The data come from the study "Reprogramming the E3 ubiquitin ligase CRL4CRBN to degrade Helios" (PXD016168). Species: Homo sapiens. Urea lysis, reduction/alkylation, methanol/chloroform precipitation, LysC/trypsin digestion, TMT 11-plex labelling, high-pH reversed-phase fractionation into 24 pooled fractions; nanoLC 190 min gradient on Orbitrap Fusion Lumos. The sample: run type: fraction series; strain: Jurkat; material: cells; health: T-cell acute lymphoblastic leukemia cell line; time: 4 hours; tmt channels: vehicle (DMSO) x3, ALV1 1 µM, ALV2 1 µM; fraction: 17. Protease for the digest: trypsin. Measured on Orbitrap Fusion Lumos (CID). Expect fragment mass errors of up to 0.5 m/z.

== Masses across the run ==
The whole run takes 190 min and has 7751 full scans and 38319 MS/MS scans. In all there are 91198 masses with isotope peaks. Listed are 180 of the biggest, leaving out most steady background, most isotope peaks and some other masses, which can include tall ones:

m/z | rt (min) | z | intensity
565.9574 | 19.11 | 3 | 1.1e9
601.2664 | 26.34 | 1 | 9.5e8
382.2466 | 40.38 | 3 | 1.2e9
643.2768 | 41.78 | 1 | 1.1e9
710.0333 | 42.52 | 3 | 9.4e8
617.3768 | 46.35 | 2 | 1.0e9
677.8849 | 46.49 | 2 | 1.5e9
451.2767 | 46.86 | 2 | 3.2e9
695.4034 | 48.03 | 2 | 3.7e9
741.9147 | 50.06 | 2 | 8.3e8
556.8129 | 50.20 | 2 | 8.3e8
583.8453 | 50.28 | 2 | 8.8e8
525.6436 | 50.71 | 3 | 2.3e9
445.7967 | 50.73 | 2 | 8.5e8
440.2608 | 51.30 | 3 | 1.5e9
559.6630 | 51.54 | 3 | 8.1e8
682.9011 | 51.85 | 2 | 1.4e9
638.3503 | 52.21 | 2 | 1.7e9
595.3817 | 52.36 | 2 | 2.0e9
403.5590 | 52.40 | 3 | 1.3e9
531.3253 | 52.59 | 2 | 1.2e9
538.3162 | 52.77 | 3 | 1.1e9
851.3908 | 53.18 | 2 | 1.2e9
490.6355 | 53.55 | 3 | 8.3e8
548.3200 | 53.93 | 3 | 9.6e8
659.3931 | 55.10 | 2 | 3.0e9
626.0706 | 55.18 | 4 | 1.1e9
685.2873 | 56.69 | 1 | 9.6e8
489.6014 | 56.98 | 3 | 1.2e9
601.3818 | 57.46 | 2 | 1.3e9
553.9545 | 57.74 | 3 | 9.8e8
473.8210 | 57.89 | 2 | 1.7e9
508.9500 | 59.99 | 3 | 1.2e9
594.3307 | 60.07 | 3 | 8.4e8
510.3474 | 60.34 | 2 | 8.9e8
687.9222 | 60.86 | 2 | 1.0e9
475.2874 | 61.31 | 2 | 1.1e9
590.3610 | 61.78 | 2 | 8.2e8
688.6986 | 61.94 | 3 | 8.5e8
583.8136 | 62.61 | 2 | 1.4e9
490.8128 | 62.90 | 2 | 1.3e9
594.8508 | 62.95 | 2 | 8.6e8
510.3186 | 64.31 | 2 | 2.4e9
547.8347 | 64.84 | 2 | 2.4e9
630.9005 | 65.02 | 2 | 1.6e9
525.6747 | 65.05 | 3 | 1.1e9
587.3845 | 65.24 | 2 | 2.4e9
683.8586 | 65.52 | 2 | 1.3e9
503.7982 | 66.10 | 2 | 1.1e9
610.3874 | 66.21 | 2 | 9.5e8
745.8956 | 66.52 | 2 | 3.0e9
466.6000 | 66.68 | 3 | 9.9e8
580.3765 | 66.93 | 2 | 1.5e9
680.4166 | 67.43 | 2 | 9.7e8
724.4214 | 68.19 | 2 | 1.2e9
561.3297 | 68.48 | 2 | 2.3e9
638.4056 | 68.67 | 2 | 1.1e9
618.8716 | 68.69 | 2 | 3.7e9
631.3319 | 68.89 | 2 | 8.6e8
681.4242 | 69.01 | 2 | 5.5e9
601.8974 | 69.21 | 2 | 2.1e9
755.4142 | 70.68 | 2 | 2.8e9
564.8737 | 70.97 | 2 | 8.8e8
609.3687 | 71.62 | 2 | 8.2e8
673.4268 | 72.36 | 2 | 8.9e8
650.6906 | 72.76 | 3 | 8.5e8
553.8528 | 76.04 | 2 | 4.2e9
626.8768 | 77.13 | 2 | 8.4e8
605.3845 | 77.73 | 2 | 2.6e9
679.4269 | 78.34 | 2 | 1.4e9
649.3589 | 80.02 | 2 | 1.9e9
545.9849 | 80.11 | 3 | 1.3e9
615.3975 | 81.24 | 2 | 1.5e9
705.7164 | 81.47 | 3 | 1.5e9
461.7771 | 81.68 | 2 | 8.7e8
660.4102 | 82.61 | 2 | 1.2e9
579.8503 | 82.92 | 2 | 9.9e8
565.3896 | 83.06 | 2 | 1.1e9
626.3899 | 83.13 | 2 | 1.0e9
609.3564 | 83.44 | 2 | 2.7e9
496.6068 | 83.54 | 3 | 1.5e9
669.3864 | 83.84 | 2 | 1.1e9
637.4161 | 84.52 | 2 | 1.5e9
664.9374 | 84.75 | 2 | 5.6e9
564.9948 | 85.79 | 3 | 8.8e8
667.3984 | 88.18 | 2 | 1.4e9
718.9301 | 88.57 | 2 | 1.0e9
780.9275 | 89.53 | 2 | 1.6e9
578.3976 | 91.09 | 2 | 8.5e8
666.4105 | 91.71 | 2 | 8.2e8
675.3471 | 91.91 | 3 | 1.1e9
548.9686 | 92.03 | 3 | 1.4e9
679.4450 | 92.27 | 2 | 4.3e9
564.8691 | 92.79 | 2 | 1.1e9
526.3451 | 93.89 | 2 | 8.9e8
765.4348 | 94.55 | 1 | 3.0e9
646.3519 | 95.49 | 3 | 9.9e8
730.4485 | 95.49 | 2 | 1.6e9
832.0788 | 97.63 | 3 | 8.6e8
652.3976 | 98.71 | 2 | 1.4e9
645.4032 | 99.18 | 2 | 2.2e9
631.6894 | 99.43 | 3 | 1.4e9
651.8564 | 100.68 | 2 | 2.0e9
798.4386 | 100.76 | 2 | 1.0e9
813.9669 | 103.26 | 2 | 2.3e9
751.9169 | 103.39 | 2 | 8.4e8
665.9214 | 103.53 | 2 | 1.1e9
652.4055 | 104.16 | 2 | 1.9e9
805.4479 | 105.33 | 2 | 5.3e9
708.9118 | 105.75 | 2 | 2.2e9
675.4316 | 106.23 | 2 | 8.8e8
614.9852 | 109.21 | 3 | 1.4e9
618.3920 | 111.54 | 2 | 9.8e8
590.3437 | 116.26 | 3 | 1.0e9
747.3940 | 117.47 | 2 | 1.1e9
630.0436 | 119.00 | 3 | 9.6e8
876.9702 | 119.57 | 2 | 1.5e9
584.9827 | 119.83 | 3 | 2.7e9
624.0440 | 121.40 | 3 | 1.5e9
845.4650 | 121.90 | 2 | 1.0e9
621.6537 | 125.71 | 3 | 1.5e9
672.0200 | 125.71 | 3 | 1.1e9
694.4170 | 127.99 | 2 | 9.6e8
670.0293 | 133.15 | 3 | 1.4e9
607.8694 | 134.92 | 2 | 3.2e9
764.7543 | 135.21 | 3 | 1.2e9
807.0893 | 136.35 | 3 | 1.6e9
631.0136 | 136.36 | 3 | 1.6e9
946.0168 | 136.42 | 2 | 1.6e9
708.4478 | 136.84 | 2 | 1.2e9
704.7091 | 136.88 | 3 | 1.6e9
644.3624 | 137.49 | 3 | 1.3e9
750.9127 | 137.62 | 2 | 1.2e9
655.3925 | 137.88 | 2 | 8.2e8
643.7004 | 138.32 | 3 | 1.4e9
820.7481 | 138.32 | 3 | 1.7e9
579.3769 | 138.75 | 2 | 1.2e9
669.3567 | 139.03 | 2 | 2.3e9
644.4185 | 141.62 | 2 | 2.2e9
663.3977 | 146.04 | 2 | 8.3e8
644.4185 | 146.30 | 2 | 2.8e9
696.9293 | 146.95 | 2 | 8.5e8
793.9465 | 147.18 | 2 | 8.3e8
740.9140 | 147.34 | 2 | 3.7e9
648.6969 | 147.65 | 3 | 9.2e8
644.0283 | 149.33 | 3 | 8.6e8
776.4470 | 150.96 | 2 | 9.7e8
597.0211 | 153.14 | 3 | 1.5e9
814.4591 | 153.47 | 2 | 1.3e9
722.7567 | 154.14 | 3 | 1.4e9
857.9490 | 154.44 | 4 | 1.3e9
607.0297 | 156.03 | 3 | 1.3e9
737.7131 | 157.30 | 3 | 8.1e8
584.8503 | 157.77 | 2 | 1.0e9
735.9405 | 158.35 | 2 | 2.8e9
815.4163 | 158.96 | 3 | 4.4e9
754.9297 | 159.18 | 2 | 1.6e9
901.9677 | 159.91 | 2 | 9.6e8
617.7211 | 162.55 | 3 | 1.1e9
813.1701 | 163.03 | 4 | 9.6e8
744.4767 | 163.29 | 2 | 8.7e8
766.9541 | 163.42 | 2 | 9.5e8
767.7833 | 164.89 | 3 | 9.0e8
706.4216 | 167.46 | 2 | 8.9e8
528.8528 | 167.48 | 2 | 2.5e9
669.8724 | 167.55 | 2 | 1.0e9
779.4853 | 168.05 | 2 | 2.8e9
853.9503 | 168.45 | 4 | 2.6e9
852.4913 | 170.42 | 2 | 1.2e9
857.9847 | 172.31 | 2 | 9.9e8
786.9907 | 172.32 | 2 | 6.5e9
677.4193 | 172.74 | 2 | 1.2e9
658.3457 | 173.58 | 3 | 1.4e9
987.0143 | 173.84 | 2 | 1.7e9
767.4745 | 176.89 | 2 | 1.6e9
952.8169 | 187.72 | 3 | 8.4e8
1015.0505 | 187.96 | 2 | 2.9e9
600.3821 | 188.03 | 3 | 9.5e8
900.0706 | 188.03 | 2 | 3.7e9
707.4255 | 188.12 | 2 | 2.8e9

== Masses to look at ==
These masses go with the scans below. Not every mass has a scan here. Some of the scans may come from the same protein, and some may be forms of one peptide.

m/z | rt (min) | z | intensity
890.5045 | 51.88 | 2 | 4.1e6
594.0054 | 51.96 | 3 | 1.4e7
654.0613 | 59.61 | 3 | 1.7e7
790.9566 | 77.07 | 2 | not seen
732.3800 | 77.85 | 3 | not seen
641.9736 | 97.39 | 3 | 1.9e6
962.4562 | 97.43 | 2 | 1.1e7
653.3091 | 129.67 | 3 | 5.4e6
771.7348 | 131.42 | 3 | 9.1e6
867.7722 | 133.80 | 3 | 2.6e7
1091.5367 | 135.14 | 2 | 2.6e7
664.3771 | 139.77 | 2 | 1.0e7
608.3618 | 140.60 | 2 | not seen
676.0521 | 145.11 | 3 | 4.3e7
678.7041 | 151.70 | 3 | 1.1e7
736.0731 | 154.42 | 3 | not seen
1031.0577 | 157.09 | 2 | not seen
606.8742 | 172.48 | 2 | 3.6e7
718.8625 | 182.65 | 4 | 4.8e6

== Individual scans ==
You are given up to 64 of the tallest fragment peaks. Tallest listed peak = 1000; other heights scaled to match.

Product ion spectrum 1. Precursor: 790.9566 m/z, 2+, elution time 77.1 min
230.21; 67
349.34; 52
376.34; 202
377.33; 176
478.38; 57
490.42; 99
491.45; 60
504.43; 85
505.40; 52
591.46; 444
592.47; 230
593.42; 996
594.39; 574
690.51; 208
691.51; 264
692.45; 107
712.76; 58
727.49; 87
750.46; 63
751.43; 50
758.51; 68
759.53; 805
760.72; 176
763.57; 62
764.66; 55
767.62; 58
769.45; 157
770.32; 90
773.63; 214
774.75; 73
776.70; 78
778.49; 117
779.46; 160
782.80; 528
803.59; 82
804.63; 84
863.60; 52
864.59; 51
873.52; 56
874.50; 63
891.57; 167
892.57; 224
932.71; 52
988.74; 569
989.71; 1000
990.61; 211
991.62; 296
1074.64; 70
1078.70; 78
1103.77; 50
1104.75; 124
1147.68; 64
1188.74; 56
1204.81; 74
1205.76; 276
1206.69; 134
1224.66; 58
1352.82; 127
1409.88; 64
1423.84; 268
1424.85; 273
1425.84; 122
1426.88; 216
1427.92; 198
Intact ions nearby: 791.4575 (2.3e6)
Interpretation: (tmt)-FTDGQLVSQK(tmt)
Posterior probability: 0.99
Could also be: none
Source protein: Egl nine homolog 1 (EGLN1, Q9GZT9)
Annotated peaks:
230.21; 67 "unassigned"
349.34; 52 "a1"
376.34; 202 "y1"
377.33; 176 "b1"
478.38; 57 "b2"
490.42; 99 "unassigned"
491.45; 60 "unassigned"
504.43; 85 "y2"
505.40; 52 "unassigned"
591.46; 444 "y3"
592.47; 230 "y3 isotope"
593.42; 996 "b3"
594.39; 574 "unassigned"
690.51; 208 "y4"
691.51; 264 "unassigned"
692.45; 107 "unassigned"
712.76; 58 "unassigned"
727.49; 87 "unassigned"
750.46; 63 "a5"
751.43; 50 "unassigned"
758.51; 68 "unassigned"
759.53; 805 "unassigned"
760.72; 176 "unassigned"
763.57; 62 "unassigned"
764.66; 55 "unassigned"
767.62; 58 "unassigned"
769.45; 157 "unassigned"
770.32; 90 "unassigned"
773.63; 214 "unassigned"
774.75; 73 "unassigned"
776.70; 78 "unassigned"
778.49; 117 "b5"
779.46; 160 "unassigned"
782.80; 528 "unassigned"
803.59; 82 "y5"
804.63; 84 "unassigned"
863.60; 52 "a6"
864.59; 51 "unassigned"
873.52; 56 "b6-H2O"
874.50; 63 "b6-NH3"
891.57; 167 "b6"
892.57; 224 "unassigned"
932.71; 52 "unassigned"
988.74; 569 "y7"
989.71; 1000 "unassigned"
990.61; 211 "unassigned"
991.62; 296 "unassigned"
1074.64; 70 "unassigned"
1078.70; 78 "unassigned"
1103.77; 50 "y8"
1104.75; 124 "unassigned"
1147.68; 64 "unassigned"
1188.74; 56 "b9-NH3"
1204.81; 74 "y9"
1205.76; 276 "b9"
1206.69; 134 "b9 isotope"
1224.66; 58 "unassigned"
1352.82; 127 "unassigned"
1409.88; 64 "unassigned"
1423.84; 268 "unassigned"
1424.85; 273 "unassigned"
1425.84; 122 "unassigned"
1426.88; 216 "unassigned"
1427.92; 198 "unassigned"

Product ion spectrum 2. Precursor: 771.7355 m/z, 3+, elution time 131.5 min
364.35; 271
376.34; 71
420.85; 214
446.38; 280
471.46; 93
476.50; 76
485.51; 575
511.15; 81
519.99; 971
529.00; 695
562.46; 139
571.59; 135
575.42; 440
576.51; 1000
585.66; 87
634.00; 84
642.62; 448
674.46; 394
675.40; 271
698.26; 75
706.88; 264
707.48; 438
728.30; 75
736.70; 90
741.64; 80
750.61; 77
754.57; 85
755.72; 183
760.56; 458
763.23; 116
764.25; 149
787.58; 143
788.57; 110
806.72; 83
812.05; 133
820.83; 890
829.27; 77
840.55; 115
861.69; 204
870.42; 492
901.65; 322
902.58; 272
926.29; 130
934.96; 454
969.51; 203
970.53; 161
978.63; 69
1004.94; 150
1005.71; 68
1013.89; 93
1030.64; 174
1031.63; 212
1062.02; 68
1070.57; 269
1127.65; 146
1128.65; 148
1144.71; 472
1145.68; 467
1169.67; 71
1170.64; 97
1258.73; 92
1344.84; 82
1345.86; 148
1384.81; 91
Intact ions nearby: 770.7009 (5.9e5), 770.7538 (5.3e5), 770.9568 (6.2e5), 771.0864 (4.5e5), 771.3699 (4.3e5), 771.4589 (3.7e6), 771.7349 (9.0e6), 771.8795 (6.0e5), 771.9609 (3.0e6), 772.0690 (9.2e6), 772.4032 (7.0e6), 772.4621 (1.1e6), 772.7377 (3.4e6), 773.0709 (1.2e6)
Interpretation: (tmt)-GSHTDLESINENLVESALR
Posterior probability: 0.99
Could also be: none
Source protein: Serine/threonine-protein kinase Nek3 (NEK3, P51956)
Annotated peaks:
364.35; 271 "b5++"
376.34; 71 "unassigned"
420.85; 214 "b6++"
446.38; 280 "y4"
471.46; 93 "unassigned"
476.50; 76 "unassigned"
485.51; 575 "b7++"
511.15; 81 "unassigned"
519.99; 971 "unassigned"
529.00; 695 "b8++"
562.46; 139 "unassigned"
571.59; 135 "unassigned"
575.42; 440 "y5"
576.51; 1000 "b9-H2O++"
585.66; 87 "b9++"
634.00; 84 "unassigned"
642.62; 448 "b10++"
674.46; 394 "y6"
675.40; 271 "unassigned"
698.26; 75 "unassigned"
706.88; 264 "b11++"
707.48; 438 "unassigned"
728.30; 75 "unassigned"
736.70; 90 "unassigned"
741.64; 80 "unassigned"
750.61; 77 "unassigned"
754.57; 85 "unassigned"
755.72; 183 "unassigned"
760.56; 458 "unassigned"
763.23; 116 "unassigned"
764.25; 149 "b12++"
787.58; 143 "y7"
788.57; 110 "unassigned"
806.72; 83 "unassigned"
812.05; 133 "unassigned"
820.83; 890 "b13++"
829.27; 77 "unassigned"
840.55; 115 "b6"
861.69; 204 "unassigned"
870.42; 492 "b14++"
901.65; 322 "y8"
902.58; 272 "unassigned"
926.29; 130 "unassigned"
934.96; 454 "b15++"
969.51; 203 "unassigned"
970.53; 161 "unassigned"
978.63; 69 "unassigned"
1004.94; 150 "unassigned"
1005.71; 68 "unassigned"
1013.89; 93 "b17++ or y18++"
1030.64; 174 "y9"
1031.63; 212 "unassigned"
1062.02; 68 "unassigned"
1070.57; 269 "unassigned"
1127.65; 146 "y10-NH3"
1128.65; 148 "unassigned"
1144.71; 472 "y10"
1145.68; 467 "unassigned"
1169.67; 71 "b9"
1170.64; 97 "unassigned"
1258.73; 92 "unassigned"
1344.84; 82 "y12"
1345.86; 148 "unassigned"
1384.81; 91 "unassigned"

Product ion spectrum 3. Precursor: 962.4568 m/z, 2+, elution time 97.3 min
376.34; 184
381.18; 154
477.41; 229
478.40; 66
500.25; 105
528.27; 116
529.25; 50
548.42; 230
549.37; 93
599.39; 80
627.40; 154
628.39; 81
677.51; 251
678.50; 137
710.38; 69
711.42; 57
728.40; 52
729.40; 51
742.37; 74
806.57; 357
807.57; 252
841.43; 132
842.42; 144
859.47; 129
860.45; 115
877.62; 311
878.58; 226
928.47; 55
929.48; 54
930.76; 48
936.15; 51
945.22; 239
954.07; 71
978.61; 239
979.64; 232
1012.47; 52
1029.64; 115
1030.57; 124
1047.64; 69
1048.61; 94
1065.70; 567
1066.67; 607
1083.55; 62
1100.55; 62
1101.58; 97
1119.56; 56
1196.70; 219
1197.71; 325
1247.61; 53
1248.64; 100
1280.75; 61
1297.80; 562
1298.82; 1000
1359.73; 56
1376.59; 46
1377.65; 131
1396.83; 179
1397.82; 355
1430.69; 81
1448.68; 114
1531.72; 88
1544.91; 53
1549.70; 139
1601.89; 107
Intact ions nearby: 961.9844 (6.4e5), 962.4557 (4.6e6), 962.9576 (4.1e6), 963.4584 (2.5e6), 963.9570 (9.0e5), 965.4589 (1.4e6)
Interpretation: C(cam)YGFVTMSTAEEATK(tmt)
Posterior probability: 0.99
Could also be: none
Source protein: Scaffold attachment factor B1 (SAFB, Q15424)
Annotated peaks:
376.34; 184 "y1"
381.18; 154 "b3"
477.41; 229 "y2"
478.40; 66 "y2 isotope"
500.25; 105 "a4"
528.27; 116 "b4"
529.25; 50 "b4 isotope"
548.42; 230 "y3"
549.37; 93 "y3 isotope"
599.39; 80 "a5"
627.40; 154 "b5"
628.39; 81 "b5 isotope"
677.51; 251 "y4"
678.50; 137 "y4 isotope"
710.38; 69 "b6-H2O"
711.42; 57 "unassigned"
728.40; 52 "b6"
729.40; 51 "unassigned"
742.37; 74 "unassigned"
806.57; 357 "y5"
807.57; 252 "unassigned"
841.43; 132 "b7-H2O"
842.42; 144 "unassigned"
859.47; 129 "b7"
860.45; 115 "unassigned"
877.62; 311 "y6"
878.58; 226 "y6 isotope"
928.47; 55 "b8-H2O"
929.48; 54 "unassigned"
930.76; 48 "unassigned"
936.15; 51 "unassigned"
945.22; 239 "unassigned"
954.07; 71 "unassigned"
978.61; 239 "y7"
979.64; 232 "unassigned"
1012.47; 52 "unassigned"
1029.64; 115 "unassigned"
1030.57; 124 "unassigned"
1047.64; 69 "unassigned"
1048.61; 94 "y8-NH3"
1065.70; 567 "y8"
1066.67; 607 "unassigned"
1083.55; 62 "unassigned"
1100.55; 62 "b10-H2O"
1101.58; 97 "unassigned"
1119.56; 56 "unassigned"
1196.70; 219 "y9"
1197.71; 325 "unassigned"
1247.61; 53 "b11"
1248.64; 100 "unassigned"
1280.75; 61 "y10-NH3"
1297.80; 562 "y10"
1298.82; 1000 "unassigned"
1359.73; 56 "b12-NH3"
1376.59; 46 "b12"
1377.65; 131 "unassigned"
1396.83; 179 "y11"
1397.82; 355 "unassigned"
1430.69; 81 "unassigned"
1448.68; 114 "unassigned"
1531.72; 88 "unassigned"
1544.91; 53 "unassigned"
1549.70; 139 "unassigned"
1601.89; 107 "unassigned"

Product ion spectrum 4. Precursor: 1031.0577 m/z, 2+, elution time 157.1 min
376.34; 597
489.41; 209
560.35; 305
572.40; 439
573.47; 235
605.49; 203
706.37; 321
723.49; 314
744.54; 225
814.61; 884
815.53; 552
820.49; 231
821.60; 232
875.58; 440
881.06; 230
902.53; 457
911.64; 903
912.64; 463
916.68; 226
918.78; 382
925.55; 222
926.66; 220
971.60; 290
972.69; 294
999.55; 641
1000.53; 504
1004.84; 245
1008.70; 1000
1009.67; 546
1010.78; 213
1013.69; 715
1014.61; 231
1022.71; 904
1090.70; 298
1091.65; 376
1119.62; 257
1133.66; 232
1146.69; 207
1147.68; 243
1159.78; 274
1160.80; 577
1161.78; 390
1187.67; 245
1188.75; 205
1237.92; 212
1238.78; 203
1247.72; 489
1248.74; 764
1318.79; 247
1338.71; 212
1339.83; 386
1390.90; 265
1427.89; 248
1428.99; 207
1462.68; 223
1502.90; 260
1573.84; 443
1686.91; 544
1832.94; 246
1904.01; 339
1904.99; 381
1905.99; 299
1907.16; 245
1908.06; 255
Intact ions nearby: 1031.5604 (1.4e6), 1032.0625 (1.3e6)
Interpretation: (tmt)-TGTAYTFFT(fo)PNNIK(tmt)
Posterior probability: 0.80
Could also be: none
Source protein: Probable ATP-dependent RNA helicase DDX5 (DDX5, P17844), if the peptide is right
Annotated peaks:
376.34; 597 "y1"
489.41; 209 "b3 or y2"
560.35; 305 "b4"
572.40; 439 "unassigned"
573.47; 235 "unassigned"
605.49; 203 "unassigned"
706.37; 321 "unassigned"
723.49; 314 "b5"
744.54; 225 "unassigned"
814.61; 884 "y5"
815.53; 552 "y5 isotope"
820.49; 231 "unassigned"
821.60; 232 "unassigned"
875.58; 440 "unassigned"
881.06; 230 "unassigned"
902.53; 457 "unassigned"
911.64; 903 "unassigned"
912.64; 463 "unassigned"
916.68; 226 "unassigned"
918.78; 382 "unassigned"
925.55; 222 "y6-H2O"
926.66; 220 "unassigned"
971.60; 290 "b7"
972.69; 294 "unassigned"
999.55; 641 "unassigned"
1000.53; 504 "unassigned"
1004.84; 245 "unassigned"
1008.70; 1000 "unassigned"
1009.67; 546 "unassigned"
1010.78; 213 "unassigned"
1013.69; 715 "unassigned"
1014.61; 231 "unassigned"
1022.71; 904 "unassigned"
1090.70; 298 "y7"
1091.65; 376 "unassigned"
1119.62; 257 "unassigned"
1133.66; 232 "unassigned"
1146.69; 207 "unassigned"
1147.68; 243 "unassigned"
1159.78; 274 "unassigned"
1160.80; 577 "unassigned"
1161.78; 390 "unassigned"
1187.67; 245 "unassigned"
1188.75; 205 "unassigned"
1237.92; 212 "y8"
1238.78; 203 "y8 isotope"
1247.72; 489 "b9"
1248.74; 764 "unassigned"
1318.79; 247 "unassigned"
1338.71; 212 "y9"
1339.83; 386 "unassigned"
1390.90; 265 "unassigned"
1427.89; 248 "unassigned"
1428.99; 207 "unassigned"
1462.68; 223 "unassigned"
1502.90; 260 "unassigned"
1573.84; 443 "unassigned"
1686.91; 544 "unassigned"
1832.94; 246 "unassigned"
1904.01; 339 "unassigned"
1904.99; 381 "unassigned"
1905.99; 299 "unassigned"
1907.16; 245 "unassigned"
1908.06; 255 "unassigned"

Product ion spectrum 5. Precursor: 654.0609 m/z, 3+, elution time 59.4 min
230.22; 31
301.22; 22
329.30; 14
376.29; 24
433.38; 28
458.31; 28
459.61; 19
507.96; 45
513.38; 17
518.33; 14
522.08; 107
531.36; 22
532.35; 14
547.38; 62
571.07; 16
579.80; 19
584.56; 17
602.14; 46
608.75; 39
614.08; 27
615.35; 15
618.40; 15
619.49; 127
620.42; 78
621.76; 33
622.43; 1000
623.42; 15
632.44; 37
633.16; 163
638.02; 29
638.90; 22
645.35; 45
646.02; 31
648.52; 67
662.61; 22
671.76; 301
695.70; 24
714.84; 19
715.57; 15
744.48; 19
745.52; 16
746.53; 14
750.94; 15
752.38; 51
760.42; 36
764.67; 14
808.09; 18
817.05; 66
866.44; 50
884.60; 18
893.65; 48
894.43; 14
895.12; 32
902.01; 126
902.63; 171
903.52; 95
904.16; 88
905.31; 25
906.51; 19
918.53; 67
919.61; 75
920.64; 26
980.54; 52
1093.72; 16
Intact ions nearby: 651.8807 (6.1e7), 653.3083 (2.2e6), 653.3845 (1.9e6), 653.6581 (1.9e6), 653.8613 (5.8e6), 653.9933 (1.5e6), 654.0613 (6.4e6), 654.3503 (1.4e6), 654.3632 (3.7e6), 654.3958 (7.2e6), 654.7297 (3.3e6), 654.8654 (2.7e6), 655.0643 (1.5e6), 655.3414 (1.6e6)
Interpretation: (tmt)-VELNK(tmt)PSDSVGK(tmt)
Posterior probability: 0.99
Could also be: none
Source protein: Egl nine homolog 1 (EGLN1, Q9GZT9)
Annotated peaks:
230.22; 31 "unassigned"
301.22; 22 "a1"
329.30; 14 "unassigned"
376.29; 24 "y1"
433.38; 28 "y2"
458.31; 28 "b2"
459.61; 19 "unassigned"
507.96; 45 "unassigned"
513.38; 17 "unassigned"
518.33; 14 "unassigned"
522.08; 107 "b5++"
531.36; 22 "unassigned"
532.35; 14 "unassigned"
547.38; 62 "unassigned"
571.07; 16 "unassigned"
579.80; 19 "unassigned"
584.56; 17 "unassigned"
602.14; 46 "unassigned"
608.75; 39 "unassigned"
614.08; 27 "b7++"
615.35; 15 "unassigned"
618.40; 15 "unassigned"
619.49; 127 "y4"
620.42; 78 "unassigned"
621.76; 33 "unassigned"
622.43; 1000 "unassigned"
623.42; 15 "unassigned"
632.44; 37 "unassigned"
633.16; 163 "unassigned"
638.02; 29 "unassigned"
638.90; 22 "unassigned"
645.35; 45 "unassigned"
646.02; 31 "unassigned"
648.52; 67 "unassigned"
662.61; 22 "unassigned"
671.76; 301 "b8++"
695.70; 24 "y9++"
714.84; 19 "unassigned"
715.57; 15 "unassigned"
744.48; 19 "unassigned"
745.52; 16 "unassigned"
746.53; 14 "unassigned"
750.94; 15 "unassigned"
752.38; 51 "unassigned"
760.42; 36 "unassigned"
764.67; 14 "unassigned"
808.09; 18 "unassigned"
817.05; 66 "unassigned"
866.44; 50 "unassigned"
884.60; 18 "unassigned"
893.65; 48 "unassigned"
894.43; 14 "unassigned"
895.12; 32 "unassigned"
902.01; 126 "unassigned"
902.63; 171 "unassigned"
903.52; 95 "unassigned"
904.16; 88 "unassigned"
905.31; 25 "unassigned"
906.51; 19 "unassigned"
918.53; 67 "y7"
919.61; 75 "unassigned"
920.64; 26 "unassigned"
980.54; 52 "unassigned"
1093.72; 16 "unassigned"

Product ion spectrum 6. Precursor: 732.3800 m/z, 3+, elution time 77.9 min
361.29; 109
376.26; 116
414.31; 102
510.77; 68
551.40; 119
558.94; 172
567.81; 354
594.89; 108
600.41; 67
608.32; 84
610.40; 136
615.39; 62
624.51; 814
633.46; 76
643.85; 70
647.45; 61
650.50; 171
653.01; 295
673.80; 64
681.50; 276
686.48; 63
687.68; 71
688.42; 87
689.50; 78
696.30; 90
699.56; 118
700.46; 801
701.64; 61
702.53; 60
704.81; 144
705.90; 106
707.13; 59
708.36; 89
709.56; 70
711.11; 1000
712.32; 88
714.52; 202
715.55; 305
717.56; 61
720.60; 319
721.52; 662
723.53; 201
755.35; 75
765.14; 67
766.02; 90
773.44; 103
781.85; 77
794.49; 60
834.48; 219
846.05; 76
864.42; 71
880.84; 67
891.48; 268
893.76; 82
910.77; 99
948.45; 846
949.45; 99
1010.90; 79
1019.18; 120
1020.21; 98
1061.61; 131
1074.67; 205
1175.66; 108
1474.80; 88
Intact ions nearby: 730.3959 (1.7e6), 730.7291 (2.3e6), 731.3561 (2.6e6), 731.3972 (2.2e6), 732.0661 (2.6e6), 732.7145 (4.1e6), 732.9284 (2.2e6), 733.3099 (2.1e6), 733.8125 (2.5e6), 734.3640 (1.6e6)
Interpretation: (tmt)-ALHVAPTTNLGGPEC(cam)C(cam)LR
Posterior probability: 0.99
Could also be: none
Source protein: Autophagy-related protein 2 homolog A (ATG2A, Q2TAZ0)
Annotated peaks:
361.29; 109 "b5++"
376.26; 116 "unassigned"
414.31; 102 "b2"
510.77; 68 "unassigned"
551.40; 119 "b3"
558.94; 172 "b9-H2O++"
567.81; 354 "b9++"
594.89; 108 "y16+++"
600.41; 67 "unassigned"
608.32; 84 "y4"
610.40; 136 "unassigned"
615.39; 62 "b10-H2O++"
624.51; 814 "b10++"
633.46; 76 "unassigned"
643.85; 70 "b11-H2O++"
647.45; 61 "unassigned"
650.50; 171 "b4"
653.01; 295 "b11++"
673.80; 64 "unassigned"
681.50; 276 "b12++"
686.48; 63 "unassigned"
687.68; 71 "unassigned"
688.42; 87 "unassigned"
689.50; 78 "unassigned"
696.30; 90 "unassigned"
699.56; 118 "unassigned"
700.46; 801 "unassigned"
701.64; 61 "unassigned"
702.53; 60 "unassigned"
704.81; 144 "unassigned"
705.90; 106 "unassigned"
707.13; 59 "unassigned"
708.36; 89 "unassigned"
709.56; 70 "unassigned"
711.11; 1000 "unassigned"
712.32; 88 "unassigned"
714.52; 202 "unassigned"
715.55; 305 "unassigned"
717.56; 61 "unassigned"
720.60; 319 "unassigned"
721.52; 662 "b5"
723.53; 201 "unassigned"
755.35; 75 "unassigned"
765.14; 67 "unassigned"
766.02; 90 "unassigned"
773.44; 103 "y14++"
781.85; 77 "unassigned"
794.49; 60 "b14++"
834.48; 219 "y6"
846.05; 76 "unassigned"
864.42; 71 "unassigned"
880.84; 67 "unassigned"
891.48; 268 "y7"
893.76; 82 "unassigned"
910.77; 99 "unassigned"
948.45; 846 "y8"
949.45; 99 "y8 isotope"
1010.90; 79 "unassigned"
1019.18; 120 "unassigned"
1020.21; 98 "unassigned"
1061.61; 131 "y9"
1074.67; 205 "unassigned"
1175.66; 108 "y10"
1474.80; 88 "y13"

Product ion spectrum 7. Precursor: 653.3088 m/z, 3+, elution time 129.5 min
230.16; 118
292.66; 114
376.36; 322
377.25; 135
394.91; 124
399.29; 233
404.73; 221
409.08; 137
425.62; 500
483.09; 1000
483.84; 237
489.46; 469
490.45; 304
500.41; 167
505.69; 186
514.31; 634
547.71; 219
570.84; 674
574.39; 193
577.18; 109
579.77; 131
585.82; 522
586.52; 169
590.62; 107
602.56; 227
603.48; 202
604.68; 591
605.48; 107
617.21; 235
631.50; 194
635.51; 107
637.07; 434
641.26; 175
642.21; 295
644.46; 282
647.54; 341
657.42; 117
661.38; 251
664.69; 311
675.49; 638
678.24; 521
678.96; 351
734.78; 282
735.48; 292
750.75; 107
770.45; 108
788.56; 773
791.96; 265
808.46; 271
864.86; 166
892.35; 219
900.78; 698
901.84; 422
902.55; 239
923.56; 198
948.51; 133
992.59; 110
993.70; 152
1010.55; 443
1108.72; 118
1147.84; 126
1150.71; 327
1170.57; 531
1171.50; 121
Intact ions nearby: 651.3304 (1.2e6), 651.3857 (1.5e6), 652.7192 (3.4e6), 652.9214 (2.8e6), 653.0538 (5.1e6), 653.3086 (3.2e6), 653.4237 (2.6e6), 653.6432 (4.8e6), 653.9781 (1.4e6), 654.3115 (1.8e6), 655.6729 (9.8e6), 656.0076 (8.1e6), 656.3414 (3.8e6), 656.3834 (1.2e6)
Interpretation: (tmt)-ALC(cam)TIC(cam)SDFFDHSR
Posterior probability: 0.99
Could also be: none
Source protein: E3 ubiquitin-protein ligase TRAIP (TRAIP, Q9BWF2)
Annotated peaks:
230.16; 118 "unassigned"
292.66; 114 "unassigned"
376.36; 322 "unassigned"
377.25; 135 "unassigned"
394.91; 124 "unassigned"
399.29; 233 "y3"
404.73; 221 "unassigned"
409.08; 137 "unassigned"
425.62; 500 "unassigned"
483.09; 1000 "unassigned"
483.84; 237 "unassigned"
489.46; 469 "unassigned"
490.45; 304 "unassigned"
500.41; 167 "unassigned"
505.69; 186 "y8++"
514.31; 634 "y4"
547.71; 219 "unassigned"
570.84; 674 "unassigned"
574.39; 193 "b3"
577.18; 109 "unassigned"
579.77; 131 "unassigned"
585.82; 522 "y9++"
586.52; 169 "unassigned"
590.62; 107 "unassigned"
602.56; 227 "unassigned"
603.48; 202 "unassigned"
604.68; 591 "unassigned"
605.48; 107 "unassigned"
617.21; 235 "unassigned"
631.50; 194 "unassigned"
635.51; 107 "unassigned"
637.07; 434 "unassigned"
641.26; 175 "unassigned"
642.21; 295 "unassigned"
644.46; 282 "unassigned"
647.54; 341 "p-H2O+++"
657.42; 117 "b4-H2O"
661.38; 251 "y5"
664.69; 311 "unassigned"
675.49; 638 "b4"
678.24; 521 "unassigned"
678.96; 351 "unassigned"
734.78; 282 "unassigned"
735.48; 292 "unassigned"
750.75; 107 "unassigned"
770.45; 108 "b5-H2O"
788.56; 773 "b5"
791.96; 265 "unassigned"
808.46; 271 "y6"
864.86; 166 "unassigned"
892.35; 219 "unassigned"
900.78; 698 "unassigned"
901.84; 422 "unassigned"
902.55; 239 "unassigned"
923.56; 198 "y7"
948.51; 133 "b6"
992.59; 110 "unassigned"
993.70; 152 "unassigned"
1010.55; 443 "y8"
1108.72; 118 "unassigned"
1147.84; 126 "unassigned"
1150.71; 327 "b8"
1170.57; 531 "y9"
1171.50; 121 "y9 isotope"

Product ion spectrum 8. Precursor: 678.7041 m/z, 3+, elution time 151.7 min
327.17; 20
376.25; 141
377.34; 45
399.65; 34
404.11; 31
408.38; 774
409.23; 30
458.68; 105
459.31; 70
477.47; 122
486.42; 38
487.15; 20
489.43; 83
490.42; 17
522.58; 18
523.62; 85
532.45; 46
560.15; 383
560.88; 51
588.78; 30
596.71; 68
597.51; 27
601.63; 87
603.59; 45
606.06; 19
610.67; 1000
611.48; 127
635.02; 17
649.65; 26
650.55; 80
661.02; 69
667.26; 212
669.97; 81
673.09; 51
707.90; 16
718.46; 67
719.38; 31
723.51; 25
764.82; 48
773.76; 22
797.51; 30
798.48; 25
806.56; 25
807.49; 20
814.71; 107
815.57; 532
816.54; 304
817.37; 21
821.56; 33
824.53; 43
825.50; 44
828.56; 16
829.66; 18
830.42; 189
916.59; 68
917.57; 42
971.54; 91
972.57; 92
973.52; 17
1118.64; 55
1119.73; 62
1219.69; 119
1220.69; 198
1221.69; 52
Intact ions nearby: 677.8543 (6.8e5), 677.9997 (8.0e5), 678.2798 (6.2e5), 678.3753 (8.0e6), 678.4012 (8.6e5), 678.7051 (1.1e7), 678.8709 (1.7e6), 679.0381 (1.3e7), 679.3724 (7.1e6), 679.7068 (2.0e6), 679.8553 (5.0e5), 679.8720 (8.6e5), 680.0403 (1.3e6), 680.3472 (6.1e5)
Interpretation: (tmt)-TGTAYTFFTPN(deam)NIK(tmt)
Posterior probability: 0.75
Could also be: (tmt)-TGTAYTFFTPNN(deam)IK(tmt) (prob. 0.20)
The site of the modification is ambiguous.
Source protein: Probable ATP-dependent RNA helicase DDX5 (DDX5, P17844)
Annotated peaks, taking the likeliest candidate:
327.17; 20 "unassigned"
376.25; 141 "y1"
377.34; 45 "y1 isotope"
399.65; 34 "unassigned"
404.11; 31 "unassigned"
408.38; 774 "y5++"
409.23; 30 "unassigned"
458.68; 105 "y6++"
459.31; 70 "unassigned"
477.47; 122 "b7-H2O++"
486.42; 38 "b7++"
487.15; 20 "unassigned"
489.43; 83 "y2"
490.42; 17 "y2 isotope"
522.58; 18 "unassigned"
523.62; 85 "unassigned"
532.45; 46 "unassigned"
560.15; 383 "b8++"
560.88; 51 "unassigned"
588.78; 30 "unassigned"
596.71; 68 "unassigned"
597.51; 27 "unassigned"
601.63; 87 "b9-H2O++"
603.59; 45 "y3"
606.06; 19 "unassigned"
610.67; 1000 "b9++"
611.48; 127 "unassigned"
635.02; 17 "unassigned"
649.65; 26 "unassigned"
650.55; 80 "unassigned"
661.02; 69 "unassigned"
667.26; 212 "unassigned"
669.97; 81 "unassigned"
673.09; 51 "unassigned"
707.90; 16 "unassigned"
718.46; 67 "y4"
719.38; 31 "y4 isotope"
723.51; 25 "b5"
764.82; 48 "unassigned"
773.76; 22 "unassigned"
797.51; 30 "y5-H2O"
798.48; 25 "unassigned"
806.56; 25 "b6-H2O"
807.49; 20 "unassigned"
814.71; 107 "unassigned"
815.57; 532 "y5"
816.54; 304 "y5 isotope"
817.37; 21 "unassigned"
821.56; 33 "unassigned"
824.53; 43 "b6"
825.50; 44 "unassigned"
828.56; 16 "unassigned"
829.66; 18 "unassigned"
830.42; 189 "unassigned"
916.59; 68 "y6"
917.57; 42 "y6 isotope"
971.54; 91 "b7"
972.57; 92 "unassigned"
973.52; 17 "unassigned"
1118.64; 55 "b8"
1119.73; 62 "unassigned"
1219.69; 119 "b9"
1220.69; 198 "unassigned"
1221.69; 52 "unassigned"

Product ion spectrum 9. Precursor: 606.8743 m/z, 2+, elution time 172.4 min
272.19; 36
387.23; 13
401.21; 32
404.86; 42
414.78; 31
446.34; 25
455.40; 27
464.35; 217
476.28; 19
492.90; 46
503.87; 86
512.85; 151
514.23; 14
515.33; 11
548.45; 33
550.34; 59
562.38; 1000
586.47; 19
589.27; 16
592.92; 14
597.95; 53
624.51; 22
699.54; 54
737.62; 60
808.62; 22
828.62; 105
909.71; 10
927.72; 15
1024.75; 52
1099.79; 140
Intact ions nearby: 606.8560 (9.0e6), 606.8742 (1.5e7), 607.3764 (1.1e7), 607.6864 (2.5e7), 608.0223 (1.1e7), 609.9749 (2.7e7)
Interpretation: (tmt)-APILIATDVA
Posterior probability: 0.90
Could also be: none
Source protein: Probable ATP-dependent RNA helicase DDX5 (DDX5, P17844) (or a close relative)
Annotated peaks:
272.19; 36 "unassigned"
387.23; 13 "y4-H2O"
401.21; 32 "unassigned"
404.86; 42 "unassigned"
414.78; 31 "unassigned"
446.34; 25 "unassigned"
455.40; 27 "unassigned"
464.35; 217 "unassigned"
476.28; 19 "unassigned"
492.90; 46 "unassigned"
503.87; 86 "unassigned"
512.85; 151 "unassigned"
514.23; 14 "unassigned"
515.33; 11 "unassigned"
548.45; 33 "unassigned"
550.34; 59 "unassigned"
562.38; 1000 "unassigned"
586.47; 19 "unassigned"
589.27; 16 "unassigned"
592.92; 14 "unassigned"
597.95; 53 "p-H2O++"
624.51; 22 "b4"
699.54; 54 "unassigned"
737.62; 60 "b5"
808.62; 22 "b6"
828.62; 105 "unassigned"
909.71; 10 "b7"
927.72; 15 "unassigned"
1024.75; 52 "b8"
1099.79; 140 "unassigned"

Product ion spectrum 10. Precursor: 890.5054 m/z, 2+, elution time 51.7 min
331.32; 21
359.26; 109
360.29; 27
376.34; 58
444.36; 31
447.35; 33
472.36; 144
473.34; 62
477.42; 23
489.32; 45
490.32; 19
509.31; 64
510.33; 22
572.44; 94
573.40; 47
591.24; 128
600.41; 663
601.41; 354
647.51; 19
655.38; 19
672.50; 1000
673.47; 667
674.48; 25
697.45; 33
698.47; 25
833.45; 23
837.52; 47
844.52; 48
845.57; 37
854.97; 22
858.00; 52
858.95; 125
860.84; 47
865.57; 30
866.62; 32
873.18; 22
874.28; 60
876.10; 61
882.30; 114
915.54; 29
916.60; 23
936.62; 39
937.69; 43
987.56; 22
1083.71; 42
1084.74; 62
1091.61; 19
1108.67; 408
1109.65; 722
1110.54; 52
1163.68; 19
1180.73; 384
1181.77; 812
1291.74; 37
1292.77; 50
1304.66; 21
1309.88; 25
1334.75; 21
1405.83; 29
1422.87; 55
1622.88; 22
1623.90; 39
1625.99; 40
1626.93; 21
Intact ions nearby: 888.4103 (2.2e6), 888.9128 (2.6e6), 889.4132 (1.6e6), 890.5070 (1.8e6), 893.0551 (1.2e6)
Interpretation: (tmt)-ELQPPAAGDPQAK(tmt)
Posterior probability: 0.99
Could also be: none
Source protein: TBC1 domain family member 9B (TBC1D9B, Q66K14)
Annotated peaks:
331.32; 21 "a1"
359.26; 109 "b1"
360.29; 27 "b1 isotope"
376.34; 58 "y1"
444.36; 31 "a2"
447.35; 33 "y2"
472.36; 144 "b2"
473.34; 62 "b2 isotope"
477.42; 23 "unassigned"
489.32; 45 "unassigned"
490.32; 19 "unassigned"
509.31; 64 "unassigned"
510.33; 22 "unassigned"
572.44; 94 "a3"
573.40; 47 "unassigned"
591.24; 128 "y10++"
600.41; 663 "b3"
601.41; 354 "unassigned"
647.51; 19 "unassigned"
655.38; 19 "y4-NH3"
672.50; 1000 "y4"
673.47; 667 "unassigned"
674.48; 25 "unassigned"
697.45; 33 "b4"
698.47; 25 "unassigned"
833.45; 23 "unassigned"
837.52; 47 "a6"
844.52; 48 "y6"
845.57; 37 "unassigned"
854.97; 22 "unassigned"
858.00; 52 "unassigned"
858.95; 125 "unassigned"
860.84; 47 "unassigned"
865.57; 30 "b6"
866.62; 32 "unassigned"
873.18; 22 "unassigned"
874.28; 60 "unassigned"
876.10; 61 "unassigned"
882.30; 114 "unassigned"
915.54; 29 "y7"
916.60; 23 "unassigned"
936.62; 39 "b7"
937.69; 43 "unassigned"
987.56; 22 "unassigned"
1083.71; 42 "y9"
1084.74; 62 "unassigned"
1091.61; 19 "b9-NH3"
1108.67; 408 "b9"
1109.65; 722 "unassigned"
1110.54; 52 "unassigned"
1163.68; 19 "y10-NH3"
1180.73; 384 "y10"
1181.77; 812 "unassigned"
1291.74; 37 "y11-NH3"
1292.77; 50 "unassigned"
1304.66; 21 "unassigned"
1309.88; 25 "unassigned"
1334.75; 21 "unassigned"
1405.83; 29 "unassigned"
1422.87; 55 "unassigned"
1622.88; 22 "unassigned"
1623.90; 39 "unassigned"
1625.99; 40 "unassigned"
1626.93; 21 "unassigned"

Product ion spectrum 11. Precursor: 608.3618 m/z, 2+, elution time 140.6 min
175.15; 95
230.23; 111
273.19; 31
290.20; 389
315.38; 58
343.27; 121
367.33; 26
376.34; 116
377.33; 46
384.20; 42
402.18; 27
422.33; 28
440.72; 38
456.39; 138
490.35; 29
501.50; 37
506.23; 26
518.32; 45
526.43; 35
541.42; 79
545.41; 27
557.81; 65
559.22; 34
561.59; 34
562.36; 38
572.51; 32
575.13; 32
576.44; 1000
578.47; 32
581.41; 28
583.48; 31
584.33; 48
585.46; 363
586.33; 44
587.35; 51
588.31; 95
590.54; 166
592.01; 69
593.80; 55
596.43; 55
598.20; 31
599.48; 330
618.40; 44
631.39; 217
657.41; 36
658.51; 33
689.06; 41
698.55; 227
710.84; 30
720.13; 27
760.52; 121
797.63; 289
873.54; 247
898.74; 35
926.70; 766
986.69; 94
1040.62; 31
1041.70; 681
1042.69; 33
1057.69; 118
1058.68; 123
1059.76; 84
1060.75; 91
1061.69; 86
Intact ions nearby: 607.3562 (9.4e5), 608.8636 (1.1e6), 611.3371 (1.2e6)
Interpretation: (tmt)-LLQ(deam)LVEDR
Posterior probability: 0.99
Could also be: none
Source protein: Probable ATP-dependent RNA helicase DDX5 (DDX5, P17844)
Annotated peaks:
175.15; 95 "y1"
230.23; 111 "unassigned"
273.19; 31 "y2-NH3"
290.20; 389 "y2"
315.38; 58 "a1"
343.27; 121 "b1"
367.33; 26 "unassigned"
376.34; 116 "unassigned"
377.33; 46 "unassigned"
384.20; 42 "unassigned"
402.18; 27 "y3-NH3"
422.33; 28 "unassigned"
440.72; 38 "unassigned"
456.39; 138 "b2"
490.35; 29 "unassigned"
501.50; 37 "unassigned"
506.23; 26 "unassigned"
518.32; 45 "y4"
526.43; 35 "unassigned"
541.42; 79 "unassigned"
545.41; 27 "unassigned"
557.81; 65 "unassigned"
559.22; 34 "unassigned"
561.59; 34 "unassigned"
562.36; 38 "unassigned"
572.51; 32 "unassigned"
575.13; 32 "unassigned"
576.44; 1000 "unassigned"
578.47; 32 "unassigned"
581.41; 28 "unassigned"
583.48; 31 "unassigned"
584.33; 48 "unassigned"
585.46; 363 "b3"
586.33; 44 "b3 isotope"
587.35; 51 "unassigned"
588.31; 95 "unassigned"
590.54; 166 "unassigned"
592.01; 69 "unassigned"
593.80; 55 "unassigned"
596.43; 55 "unassigned"
598.20; 31 "unassigned"
599.48; 330 "p-H2O++"
618.40; 44 "unassigned"
631.39; 217 "y5"
657.41; 36 "unassigned"
658.51; 33 "unassigned"
689.06; 41 "unassigned"
698.55; 227 "b4"
710.84; 30 "unassigned"
720.13; 27 "unassigned"
760.52; 121 "y6"
797.63; 289 "b5"
873.54; 247 "y7"
898.74; 35 "unassigned"
926.70; 766 "b6"
986.69; 94 "unassigned"
1040.62; 31 "unassigned"
1041.70; 681 "b7"
1042.69; 33 "b7 isotope"
1057.69; 118 "unassigned"
1058.68; 123 "unassigned"
1059.76; 84 "unassigned"
1060.75; 91 "unassigned"
1061.69; 86 "unassigned"

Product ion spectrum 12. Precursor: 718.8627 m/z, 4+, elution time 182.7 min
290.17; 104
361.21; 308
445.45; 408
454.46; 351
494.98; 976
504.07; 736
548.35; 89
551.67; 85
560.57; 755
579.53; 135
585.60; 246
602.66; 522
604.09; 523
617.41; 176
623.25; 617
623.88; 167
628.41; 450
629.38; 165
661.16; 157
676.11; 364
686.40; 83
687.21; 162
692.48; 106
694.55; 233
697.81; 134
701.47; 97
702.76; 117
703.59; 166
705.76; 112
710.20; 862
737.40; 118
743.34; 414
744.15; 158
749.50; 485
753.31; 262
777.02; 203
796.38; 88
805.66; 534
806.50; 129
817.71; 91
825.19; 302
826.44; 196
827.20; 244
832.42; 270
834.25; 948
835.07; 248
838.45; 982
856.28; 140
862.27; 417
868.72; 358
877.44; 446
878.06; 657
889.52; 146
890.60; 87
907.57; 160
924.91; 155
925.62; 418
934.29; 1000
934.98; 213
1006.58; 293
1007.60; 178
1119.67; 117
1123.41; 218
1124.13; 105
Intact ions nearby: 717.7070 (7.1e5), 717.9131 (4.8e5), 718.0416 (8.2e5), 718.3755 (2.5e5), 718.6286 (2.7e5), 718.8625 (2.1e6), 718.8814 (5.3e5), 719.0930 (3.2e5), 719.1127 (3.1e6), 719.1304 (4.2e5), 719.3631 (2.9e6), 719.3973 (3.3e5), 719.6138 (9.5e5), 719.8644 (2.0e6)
Interpretation: unassigned

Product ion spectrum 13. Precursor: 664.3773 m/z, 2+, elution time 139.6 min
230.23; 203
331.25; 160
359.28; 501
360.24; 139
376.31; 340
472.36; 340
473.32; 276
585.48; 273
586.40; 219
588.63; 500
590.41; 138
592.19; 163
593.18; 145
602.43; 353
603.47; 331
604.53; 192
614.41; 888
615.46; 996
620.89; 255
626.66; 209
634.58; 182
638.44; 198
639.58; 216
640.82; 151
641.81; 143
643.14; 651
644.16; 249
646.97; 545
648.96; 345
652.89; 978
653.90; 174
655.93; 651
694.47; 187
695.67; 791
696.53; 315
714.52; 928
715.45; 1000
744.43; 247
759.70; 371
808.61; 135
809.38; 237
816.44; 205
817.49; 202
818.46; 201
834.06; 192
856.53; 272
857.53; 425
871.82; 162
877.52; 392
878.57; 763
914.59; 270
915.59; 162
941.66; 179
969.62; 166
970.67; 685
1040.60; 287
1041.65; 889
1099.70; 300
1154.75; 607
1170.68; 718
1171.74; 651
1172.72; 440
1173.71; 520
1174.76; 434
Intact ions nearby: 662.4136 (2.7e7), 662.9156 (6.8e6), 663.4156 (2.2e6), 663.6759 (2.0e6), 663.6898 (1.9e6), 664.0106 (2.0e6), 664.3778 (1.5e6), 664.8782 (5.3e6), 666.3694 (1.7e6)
Interpretation: (tmt)-EIIEYYLR
Posterior probability: 0.99
Could also be: none
Source protein: SEC14-like protein 1 (SEC14L1, Q92503)
Annotated peaks:
230.23; 203 "unassigned"
331.25; 160 "a1"
359.28; 501 "b1"
360.24; 139 "b1 isotope"
376.31; 340 "unassigned"
472.36; 340 "b2"
473.32; 276 "unassigned"
585.48; 273 "b3"
586.40; 219 "unassigned"
588.63; 500 "unassigned"
590.41; 138 "unassigned"
592.19; 163 "unassigned"
593.18; 145 "unassigned"
602.43; 353 "unassigned"
603.47; 331 "unassigned"
604.53; 192 "unassigned"
614.41; 888 "y4"
615.46; 996 "unassigned"
620.89; 255 "unassigned"
626.66; 209 "unassigned"
634.58; 182 "unassigned"
638.44; 198 "unassigned"
639.58; 216 "unassigned"
640.82; 151 "unassigned"
641.81; 143 "unassigned"
643.14; 651 "unassigned"
644.16; 249 "unassigned"
646.97; 545 "unassigned"
648.96; 345 "unassigned"
652.89; 978 "unassigned"
653.90; 174 "unassigned"
655.93; 651 "unassigned"
694.47; 187 "unassigned"
695.67; 791 "unassigned"
696.53; 315 "unassigned"
714.52; 928 "b4"
715.45; 1000 "unassigned"
744.43; 247 "unassigned"
759.70; 371 "unassigned"
808.61; 135 "unassigned"
809.38; 237 "unassigned"
816.44; 205 "unassigned"
817.49; 202 "unassigned"
818.46; 201 "unassigned"
834.06; 192 "unassigned"
856.53; 272 "y6"
857.53; 425 "unassigned"
871.82; 162 "unassigned"
877.52; 392 "b5"
878.57; 763 "unassigned"
914.59; 270 "unassigned"
915.59; 162 "unassigned"
941.66; 179 "unassigned"
969.62; 166 "y7"
970.67; 685 "unassigned"
1040.60; 287 "b6"
1041.65; 889 "unassigned"
1099.70; 300 "unassigned"
1154.75; 607 "unassigned"
1170.68; 718 "unassigned"
1171.74; 651 "unassigned"
1172.72; 440 "unassigned"
1173.71; 520 "unassigned"
1174.76; 434 "unassigned"

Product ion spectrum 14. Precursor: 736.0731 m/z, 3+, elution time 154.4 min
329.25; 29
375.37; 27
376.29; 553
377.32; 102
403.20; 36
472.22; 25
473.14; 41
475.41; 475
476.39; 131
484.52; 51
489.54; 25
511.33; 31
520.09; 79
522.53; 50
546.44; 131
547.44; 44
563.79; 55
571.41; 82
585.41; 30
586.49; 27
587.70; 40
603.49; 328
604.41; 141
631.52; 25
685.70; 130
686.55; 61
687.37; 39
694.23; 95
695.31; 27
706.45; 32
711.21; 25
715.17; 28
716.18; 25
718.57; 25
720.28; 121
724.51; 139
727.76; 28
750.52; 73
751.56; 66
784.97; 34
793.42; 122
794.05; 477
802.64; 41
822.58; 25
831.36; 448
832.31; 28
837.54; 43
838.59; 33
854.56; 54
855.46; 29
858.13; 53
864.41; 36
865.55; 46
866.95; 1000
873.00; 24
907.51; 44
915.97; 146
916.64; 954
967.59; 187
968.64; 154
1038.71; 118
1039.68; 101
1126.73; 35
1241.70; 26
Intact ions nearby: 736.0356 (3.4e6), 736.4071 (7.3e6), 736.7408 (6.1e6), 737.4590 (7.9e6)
Interpretation: (tmt)-VLEDPAIASDESFGAVK(tmt)
Posterior probability: 0.99
Could also be: none
Source protein: NAD kinase (NADK, O95544)
Annotated peaks:
329.25; 29 "b1"
375.37; 27 "unassigned"
376.29; 553 "y1"
377.32; 102 "y1 isotope"
403.20; 36 "unassigned"
472.22; 25 "unassigned"
473.14; 41 "unassigned"
475.41; 475 "y2"
476.39; 131 "y2 isotope"
484.52; 51 "unassigned"
489.54; 25 "unassigned"
511.33; 31 "unassigned"
520.09; 79 "unassigned"
522.53; 50 "unassigned"
546.44; 131 "y3"
547.44; 44 "y3 isotope"
563.79; 55 "unassigned"
571.41; 82 "b3"
585.41; 30 "unassigned"
586.49; 27 "unassigned"
587.70; 40 "unassigned"
603.49; 328 "y4"
604.41; 141 "y4 isotope"
631.52; 25 "unassigned"
685.70; 130 "b11++"
686.55; 61 "unassigned"
687.37; 39 "unassigned"
694.23; 95 "unassigned"
695.31; 27 "unassigned"
706.45; 32 "unassigned"
711.21; 25 "unassigned"
715.17; 28 "unassigned"
716.18; 25 "unassigned"
718.57; 25 "unassigned"
720.28; 121 "unassigned"
724.51; 139 "unassigned"
727.76; 28 "unassigned"
750.52; 73 "y5"
751.56; 66 "unassigned"
784.97; 34 "unassigned"
793.42; 122 "b13-H2O++"
794.05; 477 "unassigned"
802.64; 41 "b13++"
822.58; 25 "unassigned"
831.36; 448 "b14++"
832.31; 28 "unassigned"
837.54; 43 "y6"
838.59; 33 "unassigned"
854.56; 54 "b6"
855.46; 29 "b6 isotope"
858.13; 53 "unassigned"
864.41; 36 "unassigned"
865.55; 46 "unassigned"
866.95; 1000 "unassigned"
873.00; 24 "unassigned"
907.51; 44 "unassigned"
915.97; 146 "b16++"
916.64; 954 "unassigned"
967.59; 187 "b7"
968.64; 154 "unassigned"
1038.71; 118 "b8"
1039.68; 101 "unassigned"
1126.73; 35 "unassigned"
1241.70; 26 "unassigned"

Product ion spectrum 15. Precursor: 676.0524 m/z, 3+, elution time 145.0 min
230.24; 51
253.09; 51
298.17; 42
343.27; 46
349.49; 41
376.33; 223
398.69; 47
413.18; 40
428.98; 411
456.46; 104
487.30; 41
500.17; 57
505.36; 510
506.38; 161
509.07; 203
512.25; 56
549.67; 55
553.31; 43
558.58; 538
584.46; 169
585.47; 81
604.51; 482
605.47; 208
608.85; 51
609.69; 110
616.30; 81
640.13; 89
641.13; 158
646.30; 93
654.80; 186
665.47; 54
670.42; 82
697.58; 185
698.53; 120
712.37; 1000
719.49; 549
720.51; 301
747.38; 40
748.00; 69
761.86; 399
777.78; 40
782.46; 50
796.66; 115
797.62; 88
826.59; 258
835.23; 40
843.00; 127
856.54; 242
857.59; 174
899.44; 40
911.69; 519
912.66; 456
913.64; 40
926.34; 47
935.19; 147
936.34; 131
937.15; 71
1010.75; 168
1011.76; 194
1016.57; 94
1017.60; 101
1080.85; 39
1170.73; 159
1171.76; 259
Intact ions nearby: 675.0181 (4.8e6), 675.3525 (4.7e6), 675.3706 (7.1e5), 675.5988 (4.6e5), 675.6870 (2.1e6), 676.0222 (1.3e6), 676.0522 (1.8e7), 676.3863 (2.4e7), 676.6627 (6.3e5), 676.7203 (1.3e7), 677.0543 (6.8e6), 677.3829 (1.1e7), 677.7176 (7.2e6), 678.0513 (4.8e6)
Interpretation: (tmt)-ILQIVDVC(cam)HDVEK(tmt)
Posterior probability: 0.99
Could also be: none
Source protein: Probable ATP-dependent RNA helicase DDX5 (DDX5, P17844)
Annotated peaks:
230.24; 51 "unassigned"
253.09; 51 "unassigned"
298.17; 42 "unassigned"
343.27; 46 "b1"
349.49; 41 "unassigned"
376.33; 223 "y1"
398.69; 47 "unassigned"
413.18; 40 "unassigned"
428.98; 411 "y5++"
456.46; 104 "b2 or b6++"
487.30; 41 "y2-H2O"
500.17; 57 "unassigned"
505.36; 510 "y2"
506.38; 161 "y2 isotope"
509.07; 203 "y6++"
512.25; 56 "unassigned"
549.67; 55 "unassigned"
553.31; 43 "unassigned"
558.58; 538 "y7++"
584.46; 169 "b3"
585.47; 81 "b3 isotope"
604.51; 482 "y3"
605.47; 208 "y3 isotope"
608.85; 51 "unassigned"
609.69; 110 "unassigned"
616.30; 81 "y8++"
640.13; 89 "unassigned"
641.13; 158 "unassigned"
646.30; 93 "unassigned"
654.80; 186 "b9++"
665.47; 54 "y9++"
670.42; 82 "p-H2O+++"
697.58; 185 "b4"
698.53; 120 "unassigned"
712.37; 1000 "b10++"
719.49; 549 "y4"
720.51; 301 "y4 isotope"
747.38; 40 "unassigned"
748.00; 69 "unassigned"
761.86; 399 "b11++"
777.78; 40 "unassigned"
782.46; 50 "unassigned"
796.66; 115 "b5"
797.62; 88 "unassigned"
826.59; 258 "unassigned"
835.23; 40 "unassigned"
843.00; 127 "unassigned"
856.54; 242 "y5"
857.59; 174 "unassigned"
899.44; 40 "unassigned"
911.69; 519 "b6"
912.66; 456 "unassigned"
913.64; 40 "unassigned"
926.34; 47 "unassigned"
935.19; 147 "unassigned"
936.34; 131 "unassigned"
937.15; 71 "unassigned"
1010.75; 168 "b7"
1011.76; 194 "unassigned"
1016.57; 94 "y6"
1017.60; 101 "unassigned"
1080.85; 39 "unassigned"
1170.73; 159 "b8"
1171.76; 259 "unassigned"

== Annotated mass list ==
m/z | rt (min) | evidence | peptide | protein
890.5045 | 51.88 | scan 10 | (tmt)-ELQPPAAGDPQAK(tmt) | TBC1D9B
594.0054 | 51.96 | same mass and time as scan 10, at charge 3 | (tmt)-ELQPPAAGDPQAK(tmt) | TBC1D9B
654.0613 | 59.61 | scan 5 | (tmt)-VELNK(tmt)PSDSVGK(tmt) | EGLN1
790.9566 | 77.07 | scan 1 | (tmt)-FTDGQLVSQK(tmt) | EGLN1
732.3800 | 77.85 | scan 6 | (tmt)-ALHVAPTTNLGGPEC(cam)C(cam)LR | ATG2A
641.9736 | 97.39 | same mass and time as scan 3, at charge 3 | C(cam)YGFVTMSTAEEATK(tmt) | SAFB
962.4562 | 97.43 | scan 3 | C(cam)YGFVTMSTAEEATK(tmt) | SAFB
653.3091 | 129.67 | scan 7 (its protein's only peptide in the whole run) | (tmt)-ALC(cam)TIC(cam)SDFFDHSR | TRAIP (rests on one peptide)
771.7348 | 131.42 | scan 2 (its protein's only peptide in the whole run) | (tmt)-GSHTDLESINENLVESALR | NEK3 (rests on one peptide)
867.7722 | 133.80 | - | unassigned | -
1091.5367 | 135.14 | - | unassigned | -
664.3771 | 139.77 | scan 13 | (tmt)-EIIEYYLR | SEC14L1
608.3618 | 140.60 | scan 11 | (tmt)-LLQ(deam)LVEDR | DDX5
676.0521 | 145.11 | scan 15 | (tmt)-ILQIVDVC(cam)HDVEK(tmt) | DDX5
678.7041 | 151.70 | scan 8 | (tmt)-TGTAYTFFTPN(deam)NIK(tmt) (site uncertain) | DDX5
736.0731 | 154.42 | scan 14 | (tmt)-VLEDPAIASDESFGAVK(tmt) | NADK
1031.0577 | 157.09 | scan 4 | (tmt)-TGTAYTFFT(fo)PNNIK(tmt) (uncertain) | DDX5, if the peptide is right
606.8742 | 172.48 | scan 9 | (tmt)-APILIATDVA | DDX5 (or a close relative)
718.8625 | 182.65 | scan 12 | unassigned | -

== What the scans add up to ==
- Scans 1 and 5: 2 peptides of Egl nine homolog 1 (EGLN1, Q9GZT9). These scans cover residues 235-244 and 412-423 of its 426 residues.
- Scans 8, 9, 11 and 15: 4 peptides of Probable ATP-dependent RNA helicase DDX5 (DDX5, P17844). These scans cover residues 313-325, 392-401, 438-451 and 471-478 of its 614 residues. 1 of the peptides could also come from a close relative. Scan 4 may belong here too.